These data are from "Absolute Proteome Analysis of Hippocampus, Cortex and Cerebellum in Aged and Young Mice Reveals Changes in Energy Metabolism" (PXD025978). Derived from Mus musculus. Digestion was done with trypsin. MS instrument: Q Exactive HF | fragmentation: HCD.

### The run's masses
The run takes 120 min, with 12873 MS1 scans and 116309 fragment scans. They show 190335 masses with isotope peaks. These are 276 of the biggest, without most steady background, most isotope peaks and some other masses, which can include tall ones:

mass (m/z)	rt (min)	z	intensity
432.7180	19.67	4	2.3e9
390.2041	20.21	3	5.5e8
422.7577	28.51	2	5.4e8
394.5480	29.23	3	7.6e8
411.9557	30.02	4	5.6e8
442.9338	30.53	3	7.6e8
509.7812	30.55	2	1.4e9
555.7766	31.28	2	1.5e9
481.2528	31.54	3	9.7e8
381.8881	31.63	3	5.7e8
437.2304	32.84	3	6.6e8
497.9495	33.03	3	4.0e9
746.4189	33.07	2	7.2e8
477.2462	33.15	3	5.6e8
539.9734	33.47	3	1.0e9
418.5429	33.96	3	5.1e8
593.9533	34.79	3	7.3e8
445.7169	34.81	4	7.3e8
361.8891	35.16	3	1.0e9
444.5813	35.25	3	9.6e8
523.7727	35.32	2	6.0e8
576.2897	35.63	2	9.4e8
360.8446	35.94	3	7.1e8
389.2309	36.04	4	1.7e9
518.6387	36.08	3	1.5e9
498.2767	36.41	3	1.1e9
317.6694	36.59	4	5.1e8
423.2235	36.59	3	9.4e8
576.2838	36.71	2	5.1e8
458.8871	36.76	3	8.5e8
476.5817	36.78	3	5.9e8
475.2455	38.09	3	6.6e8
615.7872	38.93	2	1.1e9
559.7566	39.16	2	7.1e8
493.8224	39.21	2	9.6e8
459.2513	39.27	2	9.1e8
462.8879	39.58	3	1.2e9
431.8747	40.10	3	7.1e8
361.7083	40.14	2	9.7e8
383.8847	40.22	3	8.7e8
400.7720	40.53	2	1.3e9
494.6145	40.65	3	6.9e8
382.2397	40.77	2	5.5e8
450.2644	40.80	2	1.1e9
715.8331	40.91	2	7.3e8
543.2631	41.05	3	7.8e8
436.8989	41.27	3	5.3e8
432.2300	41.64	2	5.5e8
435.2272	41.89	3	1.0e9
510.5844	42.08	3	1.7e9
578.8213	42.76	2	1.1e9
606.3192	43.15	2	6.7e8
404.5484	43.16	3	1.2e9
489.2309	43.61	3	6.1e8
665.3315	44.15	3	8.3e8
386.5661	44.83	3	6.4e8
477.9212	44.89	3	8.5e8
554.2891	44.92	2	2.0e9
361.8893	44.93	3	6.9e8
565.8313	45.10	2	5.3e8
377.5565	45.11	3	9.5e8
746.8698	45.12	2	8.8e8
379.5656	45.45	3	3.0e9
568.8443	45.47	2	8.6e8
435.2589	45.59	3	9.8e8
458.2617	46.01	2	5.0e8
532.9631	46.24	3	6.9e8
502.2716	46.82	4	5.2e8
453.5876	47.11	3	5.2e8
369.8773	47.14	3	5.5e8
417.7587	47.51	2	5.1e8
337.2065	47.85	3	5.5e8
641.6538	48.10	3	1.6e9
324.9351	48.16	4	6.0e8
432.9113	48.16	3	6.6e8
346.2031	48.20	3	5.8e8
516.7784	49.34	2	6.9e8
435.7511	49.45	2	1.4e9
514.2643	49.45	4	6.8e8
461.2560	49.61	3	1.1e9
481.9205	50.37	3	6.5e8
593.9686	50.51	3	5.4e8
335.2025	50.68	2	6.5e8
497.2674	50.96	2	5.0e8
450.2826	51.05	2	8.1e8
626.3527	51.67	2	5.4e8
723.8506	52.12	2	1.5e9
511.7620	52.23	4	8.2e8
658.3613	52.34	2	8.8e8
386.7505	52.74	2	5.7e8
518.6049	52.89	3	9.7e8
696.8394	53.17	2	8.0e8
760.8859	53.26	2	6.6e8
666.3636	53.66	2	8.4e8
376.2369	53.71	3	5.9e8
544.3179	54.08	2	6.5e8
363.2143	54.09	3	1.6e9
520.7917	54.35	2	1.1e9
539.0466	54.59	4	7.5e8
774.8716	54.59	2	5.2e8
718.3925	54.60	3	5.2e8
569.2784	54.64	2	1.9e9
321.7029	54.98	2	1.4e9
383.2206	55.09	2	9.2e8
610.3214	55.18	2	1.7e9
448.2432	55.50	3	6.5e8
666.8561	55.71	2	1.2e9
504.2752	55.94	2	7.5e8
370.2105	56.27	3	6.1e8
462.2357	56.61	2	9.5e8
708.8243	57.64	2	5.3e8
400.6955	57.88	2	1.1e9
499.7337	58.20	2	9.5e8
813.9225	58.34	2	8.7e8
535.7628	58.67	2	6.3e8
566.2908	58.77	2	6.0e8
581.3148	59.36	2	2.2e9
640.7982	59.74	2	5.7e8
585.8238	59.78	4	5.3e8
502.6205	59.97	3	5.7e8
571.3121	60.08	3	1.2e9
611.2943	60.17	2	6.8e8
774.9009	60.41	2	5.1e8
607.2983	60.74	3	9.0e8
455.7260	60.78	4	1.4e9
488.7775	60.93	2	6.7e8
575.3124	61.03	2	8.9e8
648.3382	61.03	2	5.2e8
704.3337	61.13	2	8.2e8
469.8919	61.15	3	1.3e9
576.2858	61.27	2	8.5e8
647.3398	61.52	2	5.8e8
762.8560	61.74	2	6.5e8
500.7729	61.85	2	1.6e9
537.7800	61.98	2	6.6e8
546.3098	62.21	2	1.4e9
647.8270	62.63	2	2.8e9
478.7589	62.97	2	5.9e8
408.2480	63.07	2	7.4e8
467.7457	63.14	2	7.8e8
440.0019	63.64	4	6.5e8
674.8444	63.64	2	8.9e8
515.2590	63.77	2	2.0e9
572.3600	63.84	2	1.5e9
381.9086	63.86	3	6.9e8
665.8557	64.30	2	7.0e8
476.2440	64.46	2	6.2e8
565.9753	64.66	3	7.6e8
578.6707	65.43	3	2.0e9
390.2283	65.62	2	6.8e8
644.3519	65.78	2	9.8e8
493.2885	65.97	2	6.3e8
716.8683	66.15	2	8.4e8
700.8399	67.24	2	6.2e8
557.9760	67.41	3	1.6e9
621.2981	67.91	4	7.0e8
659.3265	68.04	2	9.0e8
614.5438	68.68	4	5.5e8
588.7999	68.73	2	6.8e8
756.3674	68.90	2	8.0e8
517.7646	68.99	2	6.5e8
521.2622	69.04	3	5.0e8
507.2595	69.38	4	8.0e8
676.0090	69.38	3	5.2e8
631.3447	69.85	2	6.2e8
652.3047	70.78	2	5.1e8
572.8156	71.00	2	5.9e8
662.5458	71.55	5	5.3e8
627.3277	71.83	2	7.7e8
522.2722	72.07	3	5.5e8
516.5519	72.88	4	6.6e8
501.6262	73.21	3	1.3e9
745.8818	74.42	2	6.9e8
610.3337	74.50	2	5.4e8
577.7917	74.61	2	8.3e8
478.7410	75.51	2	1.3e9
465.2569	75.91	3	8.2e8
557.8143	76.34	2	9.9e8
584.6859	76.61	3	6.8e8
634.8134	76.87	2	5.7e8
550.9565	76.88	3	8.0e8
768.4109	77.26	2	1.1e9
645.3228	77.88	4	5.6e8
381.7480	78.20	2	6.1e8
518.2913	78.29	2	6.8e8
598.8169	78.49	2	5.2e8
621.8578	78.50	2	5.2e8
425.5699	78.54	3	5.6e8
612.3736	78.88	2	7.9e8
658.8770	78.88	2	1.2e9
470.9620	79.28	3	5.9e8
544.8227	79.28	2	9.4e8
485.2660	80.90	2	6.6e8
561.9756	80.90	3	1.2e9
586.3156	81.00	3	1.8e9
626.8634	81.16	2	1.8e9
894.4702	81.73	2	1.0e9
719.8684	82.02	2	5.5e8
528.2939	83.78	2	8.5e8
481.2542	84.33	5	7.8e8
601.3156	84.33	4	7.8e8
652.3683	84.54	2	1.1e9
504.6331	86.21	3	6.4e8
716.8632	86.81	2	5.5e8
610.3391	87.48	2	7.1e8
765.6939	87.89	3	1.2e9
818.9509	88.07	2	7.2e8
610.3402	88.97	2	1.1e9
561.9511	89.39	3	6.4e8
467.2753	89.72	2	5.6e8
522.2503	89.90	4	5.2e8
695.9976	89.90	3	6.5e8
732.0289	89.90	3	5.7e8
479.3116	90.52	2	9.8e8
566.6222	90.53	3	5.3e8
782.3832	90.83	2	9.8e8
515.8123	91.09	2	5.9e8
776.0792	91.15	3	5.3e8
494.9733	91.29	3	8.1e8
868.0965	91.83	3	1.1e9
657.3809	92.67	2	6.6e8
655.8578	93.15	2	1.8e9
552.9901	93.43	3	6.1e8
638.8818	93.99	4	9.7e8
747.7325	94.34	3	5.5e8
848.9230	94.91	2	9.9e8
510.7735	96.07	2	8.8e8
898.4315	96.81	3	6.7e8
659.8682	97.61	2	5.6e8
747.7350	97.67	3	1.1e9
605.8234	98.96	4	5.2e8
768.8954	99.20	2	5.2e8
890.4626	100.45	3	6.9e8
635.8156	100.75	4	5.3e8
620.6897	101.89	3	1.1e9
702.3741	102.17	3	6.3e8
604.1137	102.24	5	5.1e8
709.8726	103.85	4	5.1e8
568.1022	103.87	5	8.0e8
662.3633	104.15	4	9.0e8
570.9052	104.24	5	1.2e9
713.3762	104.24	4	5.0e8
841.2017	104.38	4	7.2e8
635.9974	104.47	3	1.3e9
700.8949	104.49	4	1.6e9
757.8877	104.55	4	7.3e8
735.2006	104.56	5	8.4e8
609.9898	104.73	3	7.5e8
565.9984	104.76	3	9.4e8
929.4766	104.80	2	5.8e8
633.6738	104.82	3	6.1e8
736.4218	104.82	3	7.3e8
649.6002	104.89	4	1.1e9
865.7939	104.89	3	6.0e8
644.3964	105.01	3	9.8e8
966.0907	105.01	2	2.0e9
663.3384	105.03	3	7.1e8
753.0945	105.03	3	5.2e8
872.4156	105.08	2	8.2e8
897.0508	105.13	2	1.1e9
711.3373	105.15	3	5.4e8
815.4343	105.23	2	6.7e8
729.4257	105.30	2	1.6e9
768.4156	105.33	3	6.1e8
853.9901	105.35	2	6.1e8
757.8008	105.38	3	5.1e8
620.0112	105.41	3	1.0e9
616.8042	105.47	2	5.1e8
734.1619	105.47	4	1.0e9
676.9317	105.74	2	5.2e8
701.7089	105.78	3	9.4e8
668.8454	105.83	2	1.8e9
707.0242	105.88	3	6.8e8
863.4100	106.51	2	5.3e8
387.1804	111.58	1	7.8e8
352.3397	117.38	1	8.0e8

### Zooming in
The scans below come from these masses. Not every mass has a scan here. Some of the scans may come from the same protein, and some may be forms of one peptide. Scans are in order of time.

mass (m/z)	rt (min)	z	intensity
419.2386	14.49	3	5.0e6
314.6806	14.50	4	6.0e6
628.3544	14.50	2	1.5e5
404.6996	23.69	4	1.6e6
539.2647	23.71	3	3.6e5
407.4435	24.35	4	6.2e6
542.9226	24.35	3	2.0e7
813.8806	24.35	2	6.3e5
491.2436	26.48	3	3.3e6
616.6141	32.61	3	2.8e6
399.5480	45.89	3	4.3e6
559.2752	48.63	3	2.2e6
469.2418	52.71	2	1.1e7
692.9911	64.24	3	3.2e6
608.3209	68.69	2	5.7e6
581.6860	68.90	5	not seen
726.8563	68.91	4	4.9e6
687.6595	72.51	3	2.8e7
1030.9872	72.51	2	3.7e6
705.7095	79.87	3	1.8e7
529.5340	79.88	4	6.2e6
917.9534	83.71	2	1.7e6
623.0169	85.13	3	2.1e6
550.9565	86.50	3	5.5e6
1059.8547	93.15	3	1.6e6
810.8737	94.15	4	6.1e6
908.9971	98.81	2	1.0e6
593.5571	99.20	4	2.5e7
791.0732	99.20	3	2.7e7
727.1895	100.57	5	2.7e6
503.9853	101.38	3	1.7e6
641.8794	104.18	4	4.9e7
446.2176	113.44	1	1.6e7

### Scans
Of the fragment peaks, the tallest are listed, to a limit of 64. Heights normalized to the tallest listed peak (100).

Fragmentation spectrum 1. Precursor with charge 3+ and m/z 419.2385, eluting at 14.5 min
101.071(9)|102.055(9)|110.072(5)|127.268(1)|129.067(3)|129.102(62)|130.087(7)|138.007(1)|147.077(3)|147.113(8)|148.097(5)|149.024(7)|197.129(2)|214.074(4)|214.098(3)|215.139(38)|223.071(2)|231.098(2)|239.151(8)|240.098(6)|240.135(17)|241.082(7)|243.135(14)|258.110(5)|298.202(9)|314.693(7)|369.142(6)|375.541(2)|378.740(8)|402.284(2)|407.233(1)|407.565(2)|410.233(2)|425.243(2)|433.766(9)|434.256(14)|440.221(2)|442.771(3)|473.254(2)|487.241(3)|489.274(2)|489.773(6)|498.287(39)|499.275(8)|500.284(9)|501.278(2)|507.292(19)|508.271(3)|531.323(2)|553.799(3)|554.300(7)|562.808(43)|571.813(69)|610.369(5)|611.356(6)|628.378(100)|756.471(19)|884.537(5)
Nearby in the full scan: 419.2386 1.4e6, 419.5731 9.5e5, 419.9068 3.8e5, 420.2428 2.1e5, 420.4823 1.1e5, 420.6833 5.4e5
Rank 1: LEEQKPERVK, probability 0.99
Protein: Translationally-controlled tumor protein (Tpt1, P63028)
Peak annotations: {"immonium Q": 101.071, "immonium E": 102.055, "y1-H2O": 129.102, "y1-NH3": 130.087, "y1": 147.113, "a2": 215.139, "internal EQ-H2O": 240.098, "b2": 243.135, "internal EQ": 258.110, "y5++": 314.693, "y6++": 378.740, "y3": 402.284, "y7-H2O++": 433.766, "y7-NH3++": 434.256, "y7++": 442.771, "y8-H2O++": 498.287, "y8++": 507.292, "y4": 531.323, "y9-H2O++": 562.808, "y9++": 571.813, "y5-H2O": 610.369, "y5-NH3": 611.356, "y5": 628.378, "y6": 756.471, "y7": 884.537}

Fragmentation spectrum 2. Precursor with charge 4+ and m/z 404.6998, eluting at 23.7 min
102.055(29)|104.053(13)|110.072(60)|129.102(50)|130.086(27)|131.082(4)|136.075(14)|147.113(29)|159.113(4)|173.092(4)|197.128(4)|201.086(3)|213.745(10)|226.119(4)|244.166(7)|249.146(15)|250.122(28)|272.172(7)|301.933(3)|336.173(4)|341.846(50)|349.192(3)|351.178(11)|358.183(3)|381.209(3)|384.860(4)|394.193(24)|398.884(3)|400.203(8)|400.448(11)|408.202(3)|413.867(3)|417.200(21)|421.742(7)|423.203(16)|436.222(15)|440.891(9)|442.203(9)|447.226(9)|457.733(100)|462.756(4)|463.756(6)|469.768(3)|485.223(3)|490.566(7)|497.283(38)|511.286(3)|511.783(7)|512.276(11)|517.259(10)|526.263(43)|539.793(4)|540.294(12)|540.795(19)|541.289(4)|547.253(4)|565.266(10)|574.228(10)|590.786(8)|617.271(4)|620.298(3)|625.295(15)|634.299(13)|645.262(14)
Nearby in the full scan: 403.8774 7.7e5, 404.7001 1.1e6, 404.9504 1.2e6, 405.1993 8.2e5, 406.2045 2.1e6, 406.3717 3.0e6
Rank 1: RSNVRWDHESVCK, probability 0.99
Protein: Luc7-like protein 3 (Luc7l3, Q5SUF2)
Peak annotations: {"immonium E": 102.055, "immonium H": 110.072, "y1-H2O": 129.102, "y1-NH3": 130.086, "y1": 147.113, "y2": 250.122, "y3": 349.192, "b8+++": 351.178, "b3": 358.183, "b9+++": 394.193, "prec-NH3++++": 400.448, "b10+++": 423.203, "y4": 436.222, "b7++": 457.733, "b12+++": 490.566, "b8-H2O++": 517.259, "b8++": 526.263, "y5-H2O": 547.253, "y5": 565.266, "b9++": 590.786, "b10-H2O++": 625.295, "b10++": 634.299}

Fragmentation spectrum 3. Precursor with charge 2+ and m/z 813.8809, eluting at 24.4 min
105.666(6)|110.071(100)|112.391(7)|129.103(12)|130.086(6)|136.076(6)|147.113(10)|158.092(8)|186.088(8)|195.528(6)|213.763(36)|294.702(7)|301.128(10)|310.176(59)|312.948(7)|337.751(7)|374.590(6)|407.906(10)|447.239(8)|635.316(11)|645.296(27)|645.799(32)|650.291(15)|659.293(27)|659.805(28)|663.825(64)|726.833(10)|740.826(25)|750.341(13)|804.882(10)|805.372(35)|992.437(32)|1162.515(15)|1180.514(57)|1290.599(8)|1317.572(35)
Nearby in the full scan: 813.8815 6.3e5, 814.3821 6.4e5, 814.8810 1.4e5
Rank 1: NADGTVRYDSTHYK, probability 0.99
Protein: Aldo-keto reductase family 1 member A1 (Akr1a1, Q9JII6)
Peak annotations: {"immonium H": 110.071, "y1-H2O": 129.103, "y1-NH3": 130.086, "immonium Y": 136.076, "y1": 147.113, "a2": 158.092, "b2": 186.088, "internal HY": 301.128, "y2": 310.176, "y3": 447.239, "y5": 635.316, "b12-H2O++": 650.291, "b12++": 659.293, "y11++": 663.825, "b13++": 740.826, "y6": 750.341, "prec-H2O++": 804.882, "prec-NH3++": 805.372, "b9": 992.437, "b11-H2O": 1162.515, "b11": 1180.514, "b12": 1317.572}

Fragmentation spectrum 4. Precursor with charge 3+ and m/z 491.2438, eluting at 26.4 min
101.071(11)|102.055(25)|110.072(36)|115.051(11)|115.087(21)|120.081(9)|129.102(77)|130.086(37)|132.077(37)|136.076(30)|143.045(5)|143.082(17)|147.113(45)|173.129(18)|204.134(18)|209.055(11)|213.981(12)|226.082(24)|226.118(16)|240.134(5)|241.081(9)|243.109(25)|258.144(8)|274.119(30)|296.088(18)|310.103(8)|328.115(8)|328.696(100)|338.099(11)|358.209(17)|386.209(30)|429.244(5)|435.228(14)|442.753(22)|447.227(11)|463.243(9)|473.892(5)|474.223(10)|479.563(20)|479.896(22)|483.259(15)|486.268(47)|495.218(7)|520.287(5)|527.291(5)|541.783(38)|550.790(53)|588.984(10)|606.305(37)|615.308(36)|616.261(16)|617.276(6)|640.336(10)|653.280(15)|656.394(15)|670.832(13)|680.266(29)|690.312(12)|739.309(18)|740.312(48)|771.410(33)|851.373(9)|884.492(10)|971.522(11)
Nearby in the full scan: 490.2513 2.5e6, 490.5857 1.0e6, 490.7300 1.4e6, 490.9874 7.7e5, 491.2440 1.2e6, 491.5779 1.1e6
Rank 1: NQEESIDARAPGGK, probability 0.99
Protein: Protein flightless-1 homolog (Flii, Q9JJ28)
Peak annotations: {"immonium Q": 101.071, "immonium E": 102.055, "internal GG": 115.051, "y1-H2O": 129.102, "y1-NH3": 130.086, "y1": 147.113, "y2": 204.134, "b2-NH3": 226.082, "internal APG": 226.118, "b2": 243.109, "y7++": 328.696, "y4": 358.209, "y8++": 386.209, "y5": 429.244, "y9++": 442.753, "y10++": 486.268, "y11-H2O++": 541.783, "y11++": 550.790, "y12-H2O++": 606.305, "y12++": 615.308, "y13-NH3++": 670.832, "y8": 771.410, "y9": 884.492, "y10": 971.522}

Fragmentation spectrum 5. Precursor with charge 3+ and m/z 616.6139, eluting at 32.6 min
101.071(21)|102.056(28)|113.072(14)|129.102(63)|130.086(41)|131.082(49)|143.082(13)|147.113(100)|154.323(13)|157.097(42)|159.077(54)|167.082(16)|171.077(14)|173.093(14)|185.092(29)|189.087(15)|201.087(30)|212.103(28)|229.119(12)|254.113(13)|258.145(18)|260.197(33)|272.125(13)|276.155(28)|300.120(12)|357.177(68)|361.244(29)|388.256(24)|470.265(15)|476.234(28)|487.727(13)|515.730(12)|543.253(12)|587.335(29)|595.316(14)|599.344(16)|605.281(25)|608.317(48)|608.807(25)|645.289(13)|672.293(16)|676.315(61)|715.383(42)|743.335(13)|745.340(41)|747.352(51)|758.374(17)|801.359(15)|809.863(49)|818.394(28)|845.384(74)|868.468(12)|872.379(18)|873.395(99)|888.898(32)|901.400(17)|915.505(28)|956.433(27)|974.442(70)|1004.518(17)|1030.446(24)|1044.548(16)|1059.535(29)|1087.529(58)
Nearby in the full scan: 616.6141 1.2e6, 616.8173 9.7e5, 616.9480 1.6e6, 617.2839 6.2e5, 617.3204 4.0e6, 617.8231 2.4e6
Rank 1: ASAEAREGEEAAAEAEEK, probability 0.99
Protein: Protein flightless-1 homolog (Flii, Q9JJ28)
Peak annotations: {"immonium E": 102.056, "y1-H2O": 129.102, "y1-NH3": 130.086, "a2": 131.082, "y1": 147.113, "b2": 159.077, "b3-H2O": 212.103, "internal AEA-H2O": 254.113, "y2-H2O": 258.145, "internal AEA": 272.125, "y2": 276.155, "y4": 476.234, "b10++": 515.730, "y5": 605.281, "y6": 676.315, "y14++": 745.340, "y7": 747.352, "y8-NH3": 801.359, "y15++": 809.863, "y8": 818.394, "y16++": 845.384, "y17++": 888.898, "b9": 901.400, "b10": 1030.446}

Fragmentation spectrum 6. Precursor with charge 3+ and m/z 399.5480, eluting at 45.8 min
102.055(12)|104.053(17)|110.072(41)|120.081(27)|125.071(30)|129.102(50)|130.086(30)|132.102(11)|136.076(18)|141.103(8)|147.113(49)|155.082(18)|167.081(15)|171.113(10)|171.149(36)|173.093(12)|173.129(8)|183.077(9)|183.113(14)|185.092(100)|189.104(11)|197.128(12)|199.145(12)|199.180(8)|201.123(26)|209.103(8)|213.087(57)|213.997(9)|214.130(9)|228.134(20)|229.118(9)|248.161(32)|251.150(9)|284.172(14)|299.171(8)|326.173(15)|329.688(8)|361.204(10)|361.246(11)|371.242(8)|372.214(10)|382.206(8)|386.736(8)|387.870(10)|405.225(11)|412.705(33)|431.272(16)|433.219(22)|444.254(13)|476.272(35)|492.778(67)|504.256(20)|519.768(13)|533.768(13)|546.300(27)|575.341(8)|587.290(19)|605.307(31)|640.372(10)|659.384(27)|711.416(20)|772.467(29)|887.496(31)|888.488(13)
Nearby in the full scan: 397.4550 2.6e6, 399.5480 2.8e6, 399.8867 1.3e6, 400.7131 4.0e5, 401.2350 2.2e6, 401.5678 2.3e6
Rank 1: DPPDLLDRQK, probability 0.99
Protein: Spermatid perinuclear RNA-binding protein (Strbp, Q91WM1)
Peak annotations: {"y1-H2O": 129.102, "y1-NH3": 130.086, "y1": 147.113, "a2": 185.092, "b2": 213.087, "internal PDL": 326.173, "y9+++": 361.204, "y6++": 386.736, "y3": 431.272, "y7++": 444.254, "y8++": 492.778, "y4": 546.300, "y5": 659.384, "y6": 772.467, "y7": 887.496}

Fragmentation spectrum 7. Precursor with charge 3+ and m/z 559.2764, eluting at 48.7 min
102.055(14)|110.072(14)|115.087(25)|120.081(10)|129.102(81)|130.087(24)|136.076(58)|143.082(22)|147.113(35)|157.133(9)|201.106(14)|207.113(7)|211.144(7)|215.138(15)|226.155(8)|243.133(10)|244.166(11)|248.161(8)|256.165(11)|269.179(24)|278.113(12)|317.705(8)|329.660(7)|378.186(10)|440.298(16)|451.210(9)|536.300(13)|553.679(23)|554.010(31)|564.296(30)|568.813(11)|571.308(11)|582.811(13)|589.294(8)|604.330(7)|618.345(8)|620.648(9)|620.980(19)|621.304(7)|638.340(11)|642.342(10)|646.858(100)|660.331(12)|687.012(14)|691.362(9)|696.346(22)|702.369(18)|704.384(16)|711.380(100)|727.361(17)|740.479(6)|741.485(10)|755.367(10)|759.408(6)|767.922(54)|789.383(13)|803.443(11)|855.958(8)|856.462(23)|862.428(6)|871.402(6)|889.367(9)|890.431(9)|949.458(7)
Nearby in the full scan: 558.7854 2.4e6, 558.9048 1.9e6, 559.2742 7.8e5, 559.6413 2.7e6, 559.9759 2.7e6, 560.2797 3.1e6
Rank 1: RMYIYSGNSLQDTK, probability 0.99
Protein: Phagosome assembly factor 1 (Phaf1, Q922R1)
Peak annotations: {"y1-H2O": 129.102, "y1-NH3": 130.087, "immonium Y": 136.076, "y1": 147.113, "y2": 248.161, "b3": 451.210, "a4": 536.300, "b4": 564.296, "y5": 604.330, "y6": 691.362, "b5": 727.361, "y8": 862.428, "y9": 949.458}

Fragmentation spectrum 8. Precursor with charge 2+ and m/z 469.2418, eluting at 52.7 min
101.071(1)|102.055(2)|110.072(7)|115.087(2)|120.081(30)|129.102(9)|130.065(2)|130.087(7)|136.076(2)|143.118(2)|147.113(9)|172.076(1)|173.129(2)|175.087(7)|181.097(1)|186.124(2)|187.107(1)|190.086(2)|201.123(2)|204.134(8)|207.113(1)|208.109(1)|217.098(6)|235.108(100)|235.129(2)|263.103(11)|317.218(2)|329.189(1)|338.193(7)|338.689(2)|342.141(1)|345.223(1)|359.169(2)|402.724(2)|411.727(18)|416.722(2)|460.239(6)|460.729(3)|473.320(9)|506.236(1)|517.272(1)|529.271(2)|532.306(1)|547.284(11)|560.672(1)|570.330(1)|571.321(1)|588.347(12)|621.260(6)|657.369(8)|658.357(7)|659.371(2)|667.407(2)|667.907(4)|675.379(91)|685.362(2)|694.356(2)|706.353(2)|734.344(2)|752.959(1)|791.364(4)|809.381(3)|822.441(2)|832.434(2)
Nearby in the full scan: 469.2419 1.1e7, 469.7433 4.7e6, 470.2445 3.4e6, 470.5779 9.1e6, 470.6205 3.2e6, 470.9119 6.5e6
Rank 1: DFSDRIGK, probability 0.99
Protein: Dynactin subunit 2 (Dctn2, Q99KJ8)
Peak annotations: {"immonium F": 120.081, "y1-H2O": 129.102, "y1-NH3": 130.087, "y1": 147.113, "y2-H2O": 186.124, "y2-NH3": 187.107, "y2": 204.134, "a2": 235.108, "b2": 263.103, "y3": 317.218, "y6-H2O++": 329.189, "y6++": 338.193, "internal SDR": 359.169, "y7-H2O++": 402.724, "y7++": 411.727, "prec-H2O++": 460.239, "prec-NH3++": 460.729, "y4": 473.320, "internal FSDR": 506.236, "y5-H2O": 570.330, "y5-NH3": 571.321, "y5": 588.347, "b5": 621.260, "y6-H2O": 657.369, "y6-NH3": 658.357, "y6": 675.379, "a6": 706.353, "b6": 734.344, "b7": 791.364, "y7": 822.441}

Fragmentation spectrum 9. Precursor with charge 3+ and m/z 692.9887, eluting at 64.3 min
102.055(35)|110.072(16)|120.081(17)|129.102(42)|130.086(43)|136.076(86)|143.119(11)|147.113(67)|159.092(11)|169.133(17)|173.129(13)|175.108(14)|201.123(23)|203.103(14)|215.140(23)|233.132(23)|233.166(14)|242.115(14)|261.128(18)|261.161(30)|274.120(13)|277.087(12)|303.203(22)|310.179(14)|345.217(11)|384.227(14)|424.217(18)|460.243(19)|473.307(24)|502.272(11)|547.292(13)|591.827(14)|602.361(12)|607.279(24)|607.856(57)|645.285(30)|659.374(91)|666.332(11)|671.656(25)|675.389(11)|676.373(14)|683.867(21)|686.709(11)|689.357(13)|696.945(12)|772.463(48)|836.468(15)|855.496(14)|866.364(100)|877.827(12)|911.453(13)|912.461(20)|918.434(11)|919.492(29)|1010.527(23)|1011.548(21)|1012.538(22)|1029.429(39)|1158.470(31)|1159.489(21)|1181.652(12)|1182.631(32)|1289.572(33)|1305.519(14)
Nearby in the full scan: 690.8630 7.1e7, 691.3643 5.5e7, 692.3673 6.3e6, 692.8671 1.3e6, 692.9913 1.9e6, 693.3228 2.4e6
Rank 1: RTGYESGDYEM(ox)LGEGLGVK, probability 0.99
Protein: Dynactin subunit 2 (Dctn2, Q99KJ8)
Peak annotations: {"immonium E": 102.055, "y1-H2O": 129.102, "y1-NH3": 130.086, "immonium Y": 136.076, "y1": 147.113, "internal M(ox)L-CO": 233.132, "internal M(ox)L": 261.128, "internal EM(ox)": 277.087, "y3": 303.203, "y5": 473.307, "b5": 607.279, "y7": 659.374, "prec-CH4SO+++": 671.656, "y8": 772.463, "y9-CH4SO": 855.496, "b8": 866.364, "y9": 919.492, "b9": 1029.429, "b10": 1158.470, "b11": 1305.519}

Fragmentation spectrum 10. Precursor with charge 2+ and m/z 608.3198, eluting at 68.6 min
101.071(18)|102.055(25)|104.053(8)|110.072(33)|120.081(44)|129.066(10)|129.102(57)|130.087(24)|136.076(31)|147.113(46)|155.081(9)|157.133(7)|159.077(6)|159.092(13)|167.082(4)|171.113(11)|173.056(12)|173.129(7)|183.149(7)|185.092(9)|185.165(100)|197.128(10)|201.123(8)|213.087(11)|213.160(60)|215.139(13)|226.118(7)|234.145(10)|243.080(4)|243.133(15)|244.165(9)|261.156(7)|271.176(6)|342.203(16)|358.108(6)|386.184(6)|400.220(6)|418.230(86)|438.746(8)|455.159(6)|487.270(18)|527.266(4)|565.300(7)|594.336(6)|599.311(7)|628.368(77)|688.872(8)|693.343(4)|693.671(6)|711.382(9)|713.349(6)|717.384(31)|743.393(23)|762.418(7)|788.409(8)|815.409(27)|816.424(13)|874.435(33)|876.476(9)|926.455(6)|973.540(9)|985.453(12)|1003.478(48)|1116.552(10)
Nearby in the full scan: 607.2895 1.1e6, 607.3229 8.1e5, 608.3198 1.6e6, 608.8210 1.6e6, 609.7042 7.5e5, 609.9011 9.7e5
Rank 1: VLEMDPLPSSK, probability 0.99
Protein: Spermatid perinuclear RNA-binding protein (Strbp, Q91WM1)
Peak annotations: {"immonium E": 102.055, "immonium M": 104.053, "y1-H2O": 129.102, "y1-NH3": 130.087, "y1": 147.113, "internal PS-H2O": 167.082, "internal PS": 185.092, "a2": 185.165, "internal DP": 213.087, "b2": 213.160, "internal LE-CO": 215.139, "y2": 234.145, "internal LE": 243.133, "b3": 342.203, "y4-H2O": 400.220, "y4": 418.230, "prec-H2O++": 599.311, "y6": 628.368, "y7": 743.393, "y8": 874.435, "y9": 1003.478, "y10": 1116.552}

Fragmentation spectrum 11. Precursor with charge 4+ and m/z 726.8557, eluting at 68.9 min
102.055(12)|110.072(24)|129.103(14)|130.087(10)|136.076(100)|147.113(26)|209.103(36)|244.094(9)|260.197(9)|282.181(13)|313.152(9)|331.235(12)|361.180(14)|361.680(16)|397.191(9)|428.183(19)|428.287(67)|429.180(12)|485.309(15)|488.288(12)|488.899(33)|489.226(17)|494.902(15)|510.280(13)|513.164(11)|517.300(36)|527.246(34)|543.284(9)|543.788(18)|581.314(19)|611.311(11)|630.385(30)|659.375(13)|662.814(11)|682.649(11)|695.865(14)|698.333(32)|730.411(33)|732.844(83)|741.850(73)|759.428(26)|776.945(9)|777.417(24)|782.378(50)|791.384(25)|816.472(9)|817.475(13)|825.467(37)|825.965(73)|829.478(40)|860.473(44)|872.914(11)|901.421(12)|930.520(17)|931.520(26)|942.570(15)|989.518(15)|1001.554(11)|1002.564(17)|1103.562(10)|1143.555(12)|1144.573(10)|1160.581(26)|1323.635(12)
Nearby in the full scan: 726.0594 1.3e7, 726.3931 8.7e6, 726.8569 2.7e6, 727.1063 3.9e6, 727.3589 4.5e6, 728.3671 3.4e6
Rank 1: HALSAGYRHIDCASVYGNETEIGEALK, probability 0.99
Protein: Aldo-keto reductase family 1 member A1 (Akr1a1, Q9JII6)
Peak annotations: {"immonium E": 102.055, "immonium H": 110.072, "y1-H2O": 129.103, "y1-NH3": 130.087, "immonium Y": 136.076, "y1": 147.113, "b2": 209.103, "internal NE": 244.094, "y2": 260.197, "y3": 331.235, "b14+++": 494.902, "y5": 517.300, "b11++": 611.311, "y6": 630.385, "b12++": 662.814, "b13++": 698.333, "b14-H2O++": 732.844, "b14++": 741.850, "y7": 759.428, "b15-H2O++": 782.378, "b15++": 791.384, "y8": 860.473, "b16++": 872.914, "b17++": 901.421, "y9": 989.518, "y10": 1103.562, "y11-NH3": 1143.555, "y11": 1160.581, "y12": 1323.635}

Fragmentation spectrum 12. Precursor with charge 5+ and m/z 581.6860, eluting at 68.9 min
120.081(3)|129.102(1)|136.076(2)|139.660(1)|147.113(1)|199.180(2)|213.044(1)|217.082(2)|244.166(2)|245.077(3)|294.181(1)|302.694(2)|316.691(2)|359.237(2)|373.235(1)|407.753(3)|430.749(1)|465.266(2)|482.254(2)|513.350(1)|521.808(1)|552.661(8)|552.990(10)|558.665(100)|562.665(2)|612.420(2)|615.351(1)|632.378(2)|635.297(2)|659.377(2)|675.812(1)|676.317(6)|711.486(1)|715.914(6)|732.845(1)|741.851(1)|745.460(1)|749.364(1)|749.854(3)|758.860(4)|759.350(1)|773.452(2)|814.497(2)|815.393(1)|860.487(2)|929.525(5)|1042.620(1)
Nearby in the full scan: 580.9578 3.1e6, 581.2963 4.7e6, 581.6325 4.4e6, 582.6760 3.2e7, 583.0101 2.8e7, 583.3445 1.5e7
Same neutral mass as scan 11, in a different charge state and at about the same time. The peaks in common include that scan's b14++, y1 and y8.
Rank 1: HALSAGYRHIDCASVYGNETEIGEALK, probability 0.60
Protein: Aldo-keto reductase family 1 member A1 (Akr1a1, Q9JII6), if the peptide is right
Peak annotations: {"y1-H2O": 129.102, "immonium Y": 136.076, "y1": 147.113, "b14-H2O++": 732.845, "b14++": 741.851, "y8": 860.487}

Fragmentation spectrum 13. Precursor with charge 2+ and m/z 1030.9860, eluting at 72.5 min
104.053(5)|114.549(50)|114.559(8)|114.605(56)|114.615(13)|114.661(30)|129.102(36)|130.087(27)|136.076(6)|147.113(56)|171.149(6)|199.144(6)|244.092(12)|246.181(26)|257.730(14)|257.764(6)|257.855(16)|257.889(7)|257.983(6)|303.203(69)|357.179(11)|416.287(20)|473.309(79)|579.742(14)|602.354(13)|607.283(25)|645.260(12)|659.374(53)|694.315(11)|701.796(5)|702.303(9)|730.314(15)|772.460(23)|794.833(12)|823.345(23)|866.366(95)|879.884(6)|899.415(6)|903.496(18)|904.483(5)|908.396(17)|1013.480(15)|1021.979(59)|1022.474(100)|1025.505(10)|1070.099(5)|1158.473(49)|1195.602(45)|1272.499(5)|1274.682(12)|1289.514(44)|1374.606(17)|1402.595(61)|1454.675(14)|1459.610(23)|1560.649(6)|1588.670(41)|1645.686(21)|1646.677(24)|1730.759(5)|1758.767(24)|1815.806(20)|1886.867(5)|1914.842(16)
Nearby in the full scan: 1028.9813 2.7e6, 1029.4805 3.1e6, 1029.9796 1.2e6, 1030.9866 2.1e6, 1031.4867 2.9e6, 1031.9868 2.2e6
Against scan 9, the neutral mass is about 15.99 Da lighter. Recurring here: scan 9's b5, b8, b10, y1, y3, y5, y7 and y8. Moved by the same mass: that scan's b11 to 1289.514, y9 to 903.496.
Rank 1: RTGYESGDYEMLGEGLGVK, probability 0.99
Protein: Dynactin subunit 2 (Dctn2, Q99KJ8)
Peak annotations: {"immonium M": 104.053, "y1-H2O": 129.102, "y1-NH3": 130.087, "immonium Y": 136.076, "y1": 147.113, "internal GEG": 244.092, "y2": 246.181, "y3": 303.203, "internal LGEG": 357.179, "y4": 416.287, "y5": 473.309, "b10++": 579.742, "y6": 602.354, "b5": 607.283, "b11++": 645.260, "y7": 659.374, "b6": 694.315, "b12++": 701.796, "b13++": 730.314, "y8": 772.460, "b14++": 794.833, "b15++": 823.345, "b8": 866.366, "b16++": 879.884, "y9": 903.496, "b17++": 908.396, "prec-H2O++": 1021.979, "prec-NH3++": 1022.474, "b10": 1158.473, "y11": 1195.602, "b11-NH3": 1272.499, "b11": 1289.514, "a12": 1374.606, "b12": 1402.595, "y14": 1454.675, "b13": 1459.610, "b14": 1588.670, "b15": 1645.686, "b15 M+1": 1646.677, "b16": 1758.767, "b17": 1815.806, "y18-H2O": 1886.867, "b18": 1914.842}

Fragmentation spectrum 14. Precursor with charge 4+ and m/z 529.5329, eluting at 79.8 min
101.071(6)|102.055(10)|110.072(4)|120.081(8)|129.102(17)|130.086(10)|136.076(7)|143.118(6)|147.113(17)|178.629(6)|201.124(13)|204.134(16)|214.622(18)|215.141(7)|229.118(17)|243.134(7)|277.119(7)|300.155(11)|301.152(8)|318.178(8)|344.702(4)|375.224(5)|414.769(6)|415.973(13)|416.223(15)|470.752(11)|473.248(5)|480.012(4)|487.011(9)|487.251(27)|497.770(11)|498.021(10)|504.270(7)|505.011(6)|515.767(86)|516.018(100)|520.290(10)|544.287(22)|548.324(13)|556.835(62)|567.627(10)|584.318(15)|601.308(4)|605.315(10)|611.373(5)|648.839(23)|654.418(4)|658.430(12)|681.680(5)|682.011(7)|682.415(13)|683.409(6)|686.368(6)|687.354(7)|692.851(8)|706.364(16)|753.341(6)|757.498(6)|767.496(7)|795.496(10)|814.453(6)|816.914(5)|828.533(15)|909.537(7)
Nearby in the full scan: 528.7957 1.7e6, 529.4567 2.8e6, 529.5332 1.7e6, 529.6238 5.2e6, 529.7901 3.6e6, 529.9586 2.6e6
Rank 1: YQRLLHEVQELTTEVEK, probability 0.99
Protein: Dynactin subunit 2 (Dctn2, Q99KJ8)
Peak annotations: {"immonium Q": 101.071, "immonium E": 102.055, "immonium H": 110.072, "y1-H2O": 129.102, "y1-NH3": 130.086, "immonium Y": 136.076, "y1": 147.113, "y3": 375.224, "b7++": 470.752, "y4": 504.270, "b8++": 520.290, "b4-NH3": 544.287, "b9++": 584.318, "y5": 605.315, "b10++": 648.839, "y6": 706.364}

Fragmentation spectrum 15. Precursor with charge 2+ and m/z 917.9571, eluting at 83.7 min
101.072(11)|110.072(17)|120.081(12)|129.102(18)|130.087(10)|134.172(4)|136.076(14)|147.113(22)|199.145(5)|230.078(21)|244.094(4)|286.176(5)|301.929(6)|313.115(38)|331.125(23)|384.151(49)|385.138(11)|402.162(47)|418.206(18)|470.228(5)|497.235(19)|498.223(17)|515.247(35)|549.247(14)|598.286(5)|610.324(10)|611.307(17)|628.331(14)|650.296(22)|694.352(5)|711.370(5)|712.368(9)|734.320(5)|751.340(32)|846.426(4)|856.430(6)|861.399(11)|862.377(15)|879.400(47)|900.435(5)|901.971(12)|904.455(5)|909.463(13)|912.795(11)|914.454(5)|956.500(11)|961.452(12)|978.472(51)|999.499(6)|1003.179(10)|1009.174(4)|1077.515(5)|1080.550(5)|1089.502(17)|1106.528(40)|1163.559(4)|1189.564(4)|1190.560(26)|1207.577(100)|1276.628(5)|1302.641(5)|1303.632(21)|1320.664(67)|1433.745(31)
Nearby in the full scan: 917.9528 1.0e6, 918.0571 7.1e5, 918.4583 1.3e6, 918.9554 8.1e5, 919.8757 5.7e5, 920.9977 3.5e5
Rank 1: DNTALLTQVQTTMREN, probability 0.99
Protein: Dynactin subunit 2 (Dctn2, Q99KJ8)
Peak annotations: {"immonium Q": 101.072, "b2": 230.078, "y2-H2O": 244.094, "internal TAL": 286.176, "b3-H2O": 313.115, "b3": 331.125, "b4-H2O": 384.151, "b4-NH3": 385.138, "b4": 402.162, "y3": 418.206, "b5-H2O": 497.235, "b5-NH3": 498.223, "b5": 515.247, "y4": 549.247, "b6-H2O": 610.324, "b6-NH3": 611.307, "b6": 628.331, "y5": 650.296, "b7-H2O": 711.370, "y6-NH3": 734.320, "y6": 751.340, "y7-NH3": 862.377, "y7": 879.400, "b9": 956.500, "y8-NH3": 961.452, "y8": 978.472, "y9-NH3": 1089.502, "y9": 1106.528, "y10-H2O": 1189.564, "y10-NH3": 1190.560, "y10": 1207.577, "y11-H2O": 1302.641, "y11-NH3": 1303.632, "y11": 1320.664, "y12": 1433.745}

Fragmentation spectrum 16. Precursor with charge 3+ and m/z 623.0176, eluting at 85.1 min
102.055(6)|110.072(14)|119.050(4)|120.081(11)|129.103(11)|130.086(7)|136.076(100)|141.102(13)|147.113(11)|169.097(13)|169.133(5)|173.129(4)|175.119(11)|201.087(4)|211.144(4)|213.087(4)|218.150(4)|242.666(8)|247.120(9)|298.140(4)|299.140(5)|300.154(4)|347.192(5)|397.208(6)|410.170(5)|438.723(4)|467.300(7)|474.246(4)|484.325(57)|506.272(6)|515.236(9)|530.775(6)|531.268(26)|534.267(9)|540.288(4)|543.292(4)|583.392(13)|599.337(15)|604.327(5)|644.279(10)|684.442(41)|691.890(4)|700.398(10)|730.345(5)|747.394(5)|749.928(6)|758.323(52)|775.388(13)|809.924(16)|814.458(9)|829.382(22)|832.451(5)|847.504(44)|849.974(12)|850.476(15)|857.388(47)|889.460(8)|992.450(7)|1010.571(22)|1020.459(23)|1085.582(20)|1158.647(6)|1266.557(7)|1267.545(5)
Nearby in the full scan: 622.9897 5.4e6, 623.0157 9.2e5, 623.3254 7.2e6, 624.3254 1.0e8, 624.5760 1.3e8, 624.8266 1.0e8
Rank 1: APAEVQITAEQLLREAK, probability 0.90
Protein: Crooked neck-like protein 1 (Crnkl1, P63154)
Peak annotations: {"immonium E": 102.055, "y1-H2O": 129.103, "y1-NH3": 130.086, "a2": 141.102, "y1": 147.113, "b2": 169.097, "y2": 218.150, "y3": 347.192, "y16+++": 599.337, "y12-NH3++": 691.890, "y12++": 700.398, "y13++": 749.928, "y14++": 814.458, "y15++": 849.974, "y15++ M+1": 850.476, "y10": 1158.647}
Likely co-fragmented peptide: RGWDENVYYTVPLVR (3+), giving y1 175.119, y4 484.325, b4 515.236, y5 583.392, b5 644.279, y6 684.442, b6 758.323, y7 847.504, b7 857.388, y8 1010.571, b8 1020.459

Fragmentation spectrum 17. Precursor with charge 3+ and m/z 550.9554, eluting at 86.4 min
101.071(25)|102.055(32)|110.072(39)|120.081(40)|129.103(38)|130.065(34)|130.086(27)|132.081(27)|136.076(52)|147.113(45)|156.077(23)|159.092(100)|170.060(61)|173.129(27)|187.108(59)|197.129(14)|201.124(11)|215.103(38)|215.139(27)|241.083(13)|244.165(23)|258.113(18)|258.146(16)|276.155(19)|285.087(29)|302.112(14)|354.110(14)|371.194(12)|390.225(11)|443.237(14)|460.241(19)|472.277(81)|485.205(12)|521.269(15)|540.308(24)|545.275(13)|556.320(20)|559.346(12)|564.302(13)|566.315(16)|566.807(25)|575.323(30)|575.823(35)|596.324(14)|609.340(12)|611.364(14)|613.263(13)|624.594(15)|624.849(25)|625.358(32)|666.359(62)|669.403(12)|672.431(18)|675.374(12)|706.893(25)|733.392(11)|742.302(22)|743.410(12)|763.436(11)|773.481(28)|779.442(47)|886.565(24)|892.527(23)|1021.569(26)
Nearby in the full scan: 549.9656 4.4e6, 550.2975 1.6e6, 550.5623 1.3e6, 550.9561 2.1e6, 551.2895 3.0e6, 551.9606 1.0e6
Rank 1: WDSIQELLGHPVEK, probability 0.99
Protein: Phagosome assembly factor 1 (Phaf1, Q922R1)
Peak annotations: {"immonium Q": 101.071, "immonium E": 102.055, "immonium H": 110.072, "y1-H2O": 129.103, "y1-NH3": 130.086, "y1": 147.113, "immonium W": 159.092, "internal SI-CO": 173.129, "internal PV": 197.129, "internal SI": 201.124, "y2-H2O": 258.146, "y2": 276.155, "b2": 302.112, "internal IQE": 371.194, "y7++": 390.225, "y4": 472.277, "prec-NH3+++": 545.275, "y10-H2O++": 566.315, "y10-NH3++": 566.807, "y10++": 575.323, "y10++ M+1": 575.823, "y5": 609.340, "b5-NH3": 613.263, "y6": 666.359, "y12++": 675.374, "b6-NH3": 742.302, "y7": 779.442, "y8": 892.527, "y9": 1021.569}

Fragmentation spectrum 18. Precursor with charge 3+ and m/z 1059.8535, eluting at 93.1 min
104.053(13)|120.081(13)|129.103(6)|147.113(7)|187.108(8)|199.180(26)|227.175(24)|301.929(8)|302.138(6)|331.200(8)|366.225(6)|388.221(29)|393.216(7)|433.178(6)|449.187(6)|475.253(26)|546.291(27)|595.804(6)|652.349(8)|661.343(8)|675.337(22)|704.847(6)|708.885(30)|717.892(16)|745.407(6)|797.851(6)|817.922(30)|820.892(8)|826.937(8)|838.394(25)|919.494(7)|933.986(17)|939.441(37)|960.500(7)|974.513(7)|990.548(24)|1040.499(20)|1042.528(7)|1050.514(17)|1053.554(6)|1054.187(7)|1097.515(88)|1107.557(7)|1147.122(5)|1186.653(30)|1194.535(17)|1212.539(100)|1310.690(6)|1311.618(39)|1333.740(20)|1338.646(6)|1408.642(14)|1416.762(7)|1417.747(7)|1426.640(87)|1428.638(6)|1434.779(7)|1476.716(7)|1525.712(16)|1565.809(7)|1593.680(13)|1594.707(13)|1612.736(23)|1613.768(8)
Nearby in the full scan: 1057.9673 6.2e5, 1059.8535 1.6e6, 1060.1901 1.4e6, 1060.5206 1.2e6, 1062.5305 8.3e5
Rank 1: LLSQSGPVHAPVFTMSVDVDGTTYEASGPSK, probability 0.99
Protein: Spermatid perinuclear RNA-binding protein (Strbp, Q91WM1)
Peak annotations: {"immonium M": 104.053, "immonium F": 120.081, "y1-H2O": 129.103, "y1": 147.113, "internal SV": 187.108, "a2": 199.180, "b2": 227.175, "internal SVD": 302.138, "y3": 331.200, "y4": 388.221, "internal MSVD": 433.178, "y5": 475.253, "y6": 546.291, "y7": 675.337, "b14-H2O++": 708.885, "b14++": 717.892, "y16-H2O++": 797.851, "b16-H2O++": 817.922, "b16++": 826.937, "y8": 838.394, "b9": 919.494, "b18++": 933.986, "y9": 939.441, "b19-H2O++": 974.513, "b10": 990.548, "y10": 1040.499, "prec-NH3+++": 1054.187, "y11": 1097.515, "b12": 1186.653, "y12-H2O": 1194.535, "y12": 1212.539, "y13": 1311.618, "b13": 1333.740, "y14-H2O": 1408.642, "b14-H2O": 1416.762, "b14-NH3": 1417.747, "y14": 1426.640, "b14": 1434.779, "y15": 1525.712, "b15": 1565.809, "y16-H2O": 1594.707, "y16": 1612.736}

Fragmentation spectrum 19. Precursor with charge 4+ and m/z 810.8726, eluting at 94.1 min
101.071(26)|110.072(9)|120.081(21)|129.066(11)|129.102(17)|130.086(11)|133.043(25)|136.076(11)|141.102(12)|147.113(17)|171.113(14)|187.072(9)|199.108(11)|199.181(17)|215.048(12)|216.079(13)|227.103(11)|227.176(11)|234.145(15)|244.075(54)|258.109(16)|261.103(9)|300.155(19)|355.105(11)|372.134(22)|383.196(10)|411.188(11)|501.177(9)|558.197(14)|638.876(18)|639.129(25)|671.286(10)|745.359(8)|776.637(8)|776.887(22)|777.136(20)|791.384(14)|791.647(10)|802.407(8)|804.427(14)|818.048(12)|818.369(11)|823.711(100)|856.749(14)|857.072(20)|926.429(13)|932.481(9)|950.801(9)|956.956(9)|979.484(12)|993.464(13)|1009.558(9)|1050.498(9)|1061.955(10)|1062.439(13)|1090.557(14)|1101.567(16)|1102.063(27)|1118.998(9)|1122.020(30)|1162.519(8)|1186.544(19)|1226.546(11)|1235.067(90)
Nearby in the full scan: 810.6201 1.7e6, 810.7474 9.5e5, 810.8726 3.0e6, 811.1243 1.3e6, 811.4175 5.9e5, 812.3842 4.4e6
Rank 1: unknown

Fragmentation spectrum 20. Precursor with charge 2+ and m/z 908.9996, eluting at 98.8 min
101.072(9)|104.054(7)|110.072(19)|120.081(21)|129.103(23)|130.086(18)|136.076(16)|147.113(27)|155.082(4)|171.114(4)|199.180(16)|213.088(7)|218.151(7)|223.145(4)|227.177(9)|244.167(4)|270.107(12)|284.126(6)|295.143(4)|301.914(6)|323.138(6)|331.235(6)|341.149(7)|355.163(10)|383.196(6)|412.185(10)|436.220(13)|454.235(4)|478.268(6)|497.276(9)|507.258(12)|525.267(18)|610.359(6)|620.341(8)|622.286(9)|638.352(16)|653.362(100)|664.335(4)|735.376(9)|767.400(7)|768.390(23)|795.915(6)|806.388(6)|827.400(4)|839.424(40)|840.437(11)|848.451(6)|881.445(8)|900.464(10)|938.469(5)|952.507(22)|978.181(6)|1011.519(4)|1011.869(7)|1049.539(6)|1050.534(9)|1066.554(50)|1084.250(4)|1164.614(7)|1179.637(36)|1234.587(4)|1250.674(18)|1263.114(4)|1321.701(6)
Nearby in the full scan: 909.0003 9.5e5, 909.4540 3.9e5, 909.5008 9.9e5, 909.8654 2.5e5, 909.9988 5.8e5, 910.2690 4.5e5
Rank 1: LLGPDAAINLADPD(-h2o)GALAK, probability 0.85
Protein: Dynactin subunit 2 (Dctn2, Q99KJ8)
Peak annotations: {"y1-H2O": 129.103, "y1-NH3": 130.086, "y1": 147.113, "internal GP": 155.082, "internal LG": 171.114, "a2": 199.180, "internal PD": 213.088, "y2": 218.151, "b2": 227.177, "internal GPD": 270.107, "internal PDA": 284.126, "internal PD(-h2o)GA": 323.138, "y3": 331.235, "internal PDAA": 355.163, "internal LGPD": 383.196, "internal PD(-h2o)GAL": 436.220, "b5-H2O": 478.268, "internal PD(-h2o)GALA": 507.258, "y11-NH3++": 525.267, "a7": 610.359, "b7-H2O": 620.341, "b7": 638.352, "y7": 653.362, "y16++": 767.400, "y8": 768.390, "y17++": 795.915, "y9": 839.424, "b9-NH3": 848.451, "y10": 952.507, "y11-NH3": 1049.539, "y11": 1066.554, "b12": 1164.614, "y12": 1179.637, "y13": 1250.674, "y14": 1321.701}

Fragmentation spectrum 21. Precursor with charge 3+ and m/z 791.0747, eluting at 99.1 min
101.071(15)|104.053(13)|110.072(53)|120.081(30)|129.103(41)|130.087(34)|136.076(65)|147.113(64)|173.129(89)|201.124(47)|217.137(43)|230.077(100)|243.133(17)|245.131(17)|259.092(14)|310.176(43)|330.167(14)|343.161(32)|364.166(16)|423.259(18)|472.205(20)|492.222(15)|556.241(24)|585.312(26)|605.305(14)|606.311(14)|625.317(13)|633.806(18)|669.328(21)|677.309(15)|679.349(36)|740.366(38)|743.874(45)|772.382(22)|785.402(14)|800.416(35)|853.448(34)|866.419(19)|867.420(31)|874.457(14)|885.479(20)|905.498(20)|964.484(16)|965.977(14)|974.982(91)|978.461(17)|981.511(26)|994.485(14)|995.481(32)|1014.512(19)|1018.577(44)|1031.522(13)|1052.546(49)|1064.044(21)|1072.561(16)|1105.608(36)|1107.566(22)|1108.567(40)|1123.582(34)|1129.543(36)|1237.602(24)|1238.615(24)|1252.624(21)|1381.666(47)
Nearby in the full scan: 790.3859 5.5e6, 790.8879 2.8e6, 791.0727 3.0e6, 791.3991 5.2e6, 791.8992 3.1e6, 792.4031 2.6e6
Rank 1: MIIYRDLISHDELFSDIYK, probability 0.99
Protein: Translationally-controlled tumor protein (Tpt1, P63028)
Peak annotations: {"immonium M": 104.053, "immonium H": 110.072, "immonium F": 120.081, "y1-H2O": 129.103, "y1-NH3": 130.087, "immonium Y": 136.076, "y1": 147.113, "internal IS-CO": 173.129, "internal IS": 201.124, "a2": 217.137, "internal EL": 243.133, "b2": 245.131, "y2": 310.176, "y3": 423.259, "y5": 625.317, "y10++": 633.806, "y11++": 677.309, "b11++": 679.349, "b12++": 743.874, "y6": 772.382, "prec-NH3+++": 785.402, "b13++": 800.416, "y7": 885.479, "b7": 905.498, "b16-H2O++": 965.977, "b16++": 974.982, "y8": 1014.512, "b8": 1018.577, "b17++": 1031.522, "y17++": 1064.044, "b9": 1105.608, "y9": 1129.543}

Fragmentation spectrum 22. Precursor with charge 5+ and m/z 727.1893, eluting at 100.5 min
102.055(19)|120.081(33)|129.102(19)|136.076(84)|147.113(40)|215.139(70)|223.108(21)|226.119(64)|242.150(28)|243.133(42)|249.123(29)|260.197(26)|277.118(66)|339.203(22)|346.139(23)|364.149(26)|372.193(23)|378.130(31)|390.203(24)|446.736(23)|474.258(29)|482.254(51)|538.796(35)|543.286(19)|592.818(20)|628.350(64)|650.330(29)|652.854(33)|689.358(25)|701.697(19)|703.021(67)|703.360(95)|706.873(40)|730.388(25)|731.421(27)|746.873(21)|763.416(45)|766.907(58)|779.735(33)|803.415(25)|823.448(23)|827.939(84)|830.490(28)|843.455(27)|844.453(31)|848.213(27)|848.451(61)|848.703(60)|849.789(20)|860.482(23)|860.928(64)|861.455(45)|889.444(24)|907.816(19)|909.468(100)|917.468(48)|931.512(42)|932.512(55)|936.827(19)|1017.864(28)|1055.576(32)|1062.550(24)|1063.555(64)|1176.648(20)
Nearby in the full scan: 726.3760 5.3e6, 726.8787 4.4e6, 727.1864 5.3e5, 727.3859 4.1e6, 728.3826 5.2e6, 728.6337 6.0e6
Rank 1: LEPQIATASEYAHRGLDRLQESLPILQQPTEK, probability 0.90
Protein: Perilipin-3 (Plin3, Q9DBG5)
Peak annotations: {"immonium E": 102.055, "y1-H2O": 129.102, "immonium Y": 136.076, "y1": 147.113, "a2": 215.139, "b2": 243.133, "y4": 474.258, "y7": 843.455, "b16-NH3++": 860.928, "y23+++": 907.816, "y24+++": 936.827, "y27+++": 1017.864, "y28+++": 1055.576}

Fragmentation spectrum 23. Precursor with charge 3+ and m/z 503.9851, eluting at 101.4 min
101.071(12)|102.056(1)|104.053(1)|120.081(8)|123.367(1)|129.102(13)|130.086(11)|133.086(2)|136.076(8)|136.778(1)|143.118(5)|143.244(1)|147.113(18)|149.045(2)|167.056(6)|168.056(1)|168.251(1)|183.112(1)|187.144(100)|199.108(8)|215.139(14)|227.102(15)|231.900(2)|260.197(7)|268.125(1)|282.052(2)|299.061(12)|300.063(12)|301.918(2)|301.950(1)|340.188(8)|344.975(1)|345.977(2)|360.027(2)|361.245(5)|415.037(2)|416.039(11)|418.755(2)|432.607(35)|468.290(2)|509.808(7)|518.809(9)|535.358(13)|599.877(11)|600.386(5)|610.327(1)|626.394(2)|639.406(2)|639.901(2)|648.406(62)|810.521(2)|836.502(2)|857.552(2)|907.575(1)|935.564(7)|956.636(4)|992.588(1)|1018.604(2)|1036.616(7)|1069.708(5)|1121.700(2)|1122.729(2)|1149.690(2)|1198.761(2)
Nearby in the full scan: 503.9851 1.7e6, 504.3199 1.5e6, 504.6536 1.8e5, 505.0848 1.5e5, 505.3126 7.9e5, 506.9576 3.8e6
Rank 1: TLPELVQRLVTIK, probability 0.99
Protein: Dynactin subunit 2 (Dctn2, Q99KJ8)
Peak annotations: {"immonium Q": 101.071, "immonium E": 102.056, "y1-H2O": 129.102, "y1-NH3": 130.086, "y1": 147.113, "a2": 187.144, "internal PE-CO": 199.108, "b2": 215.139, "internal PE": 227.102, "y2": 260.197, "internal LPE": 340.188, "y3": 361.245, "y11+++": 432.607, "y9++": 535.358, "y10++": 599.877, "y11-H2O++": 639.406, "y11-NH3++": 639.901, "y11++": 648.406, "y7": 857.552, "y8": 956.636, "y9": 1069.708, "a10": 1121.700, "b10": 1149.690, "y10": 1198.761}

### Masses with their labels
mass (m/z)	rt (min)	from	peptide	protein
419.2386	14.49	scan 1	LEEQKPERVK	Tpt1
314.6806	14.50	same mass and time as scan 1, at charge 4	LEEQKPERVK	Tpt1
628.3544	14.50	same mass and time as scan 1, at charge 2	LEEQKPERVK	Tpt1
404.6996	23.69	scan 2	RSNVRWDHESVCK	Luc7l3
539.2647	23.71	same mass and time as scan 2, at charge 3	RSNVRWDHESVCK	Luc7l3
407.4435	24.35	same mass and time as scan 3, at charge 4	NADGTVRYDSTHYK	Akr1a1
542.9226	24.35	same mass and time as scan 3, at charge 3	NADGTVRYDSTHYK	Akr1a1
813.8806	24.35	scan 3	NADGTVRYDSTHYK	Akr1a1
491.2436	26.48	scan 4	NQEESIDARAPGGK	Flii
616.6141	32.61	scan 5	ASAEAREGEEAAAEAEEK	Flii
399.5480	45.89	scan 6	DPPDLLDRQK	Strbp
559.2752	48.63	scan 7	RMYIYSGNSLQDTK	Phaf1
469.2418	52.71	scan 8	DFSDRIGK	Dctn2
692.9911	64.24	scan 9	RTGYESGDYEM(ox)LGEGLGVK	Dctn2
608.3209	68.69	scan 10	VLEMDPLPSSK	Strbp
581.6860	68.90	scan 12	HALSAGYRHIDCASVYGNETEIGEALK (uncertain)	Akr1a1, if the peptide is right
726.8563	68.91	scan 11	HALSAGYRHIDCASVYGNETEIGEALK	Akr1a1
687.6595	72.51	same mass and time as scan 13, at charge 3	RTGYESGDYEMLGEGLGVK	Dctn2
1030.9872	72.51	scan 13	RTGYESGDYEMLGEGLGVK	Dctn2
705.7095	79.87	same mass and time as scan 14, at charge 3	YQRLLHEVQELTTEVEK	Dctn2
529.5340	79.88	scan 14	YQRLLHEVQELTTEVEK	Dctn2
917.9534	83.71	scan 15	DNTALLTQVQTTMREN	Dctn2
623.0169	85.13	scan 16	APAEVQITAEQLLREAK	Crnkl1
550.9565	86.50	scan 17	WDSIQELLGHPVEK	Phaf1
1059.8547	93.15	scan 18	LLSQSGPVHAPVFTMSVDVDGTTYEASGPSK	Strbp
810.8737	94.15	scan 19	unknown	-
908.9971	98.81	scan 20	LLGPDAAINLADPD(-h2o)GALAK	Dctn2
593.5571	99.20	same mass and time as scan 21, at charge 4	MIIYRDLISHDELFSDIYK	Tpt1
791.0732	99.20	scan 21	MIIYRDLISHDELFSDIYK	Tpt1
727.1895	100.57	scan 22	LEPQIATASEYAHRGLDRLQESLPILQQPTEK	Plin3
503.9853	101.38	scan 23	TLPELVQRLVTIK	Dctn2
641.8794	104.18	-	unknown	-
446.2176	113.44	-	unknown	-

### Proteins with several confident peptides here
- Scans 1 and 21: 2 peptides of Translationally-controlled tumor protein (Tpt1, P63028). These scans cover residues 1-19 and 103-112 of its 172 residues.
- Scans 3 and 11: 2 peptides of Aldo-keto reductase family 1 member A1 (Akr1a1, Q9JII6). These scans cover residues 35-61 and 128-141 of its 325 residues. Scan 12 may belong here too.
- Scans 4 and 5: 2 peptides of Protein flightless-1 homolog (Flii, Q9JJ28). These scans cover residues 459-472 and 959-976 of its 1271 residues.
- Scans 6, 10 and 18: 3 peptides of Spermatid perinuclear RNA-binding protein (Strbp, Q91WM1). These scans cover residues 185-194, 325-335 and 406-436 of its 672 residues.
- Scans 7 and 17: 2 peptides of Phagosome assembly factor 1 (Phaf1, Q922R1). These scans cover residues 170-183 and 351-364 of its 422 residues.
- Scans 8, 9, 13, 14, 15, 20 and 23: 6 peptides of Dynactin subunit 2 (Dctn2, Q99KJ8). These scans cover residues 68-75, 78-96, 103-119, 157-175, 326-338 and 367-382 of its 402 residues.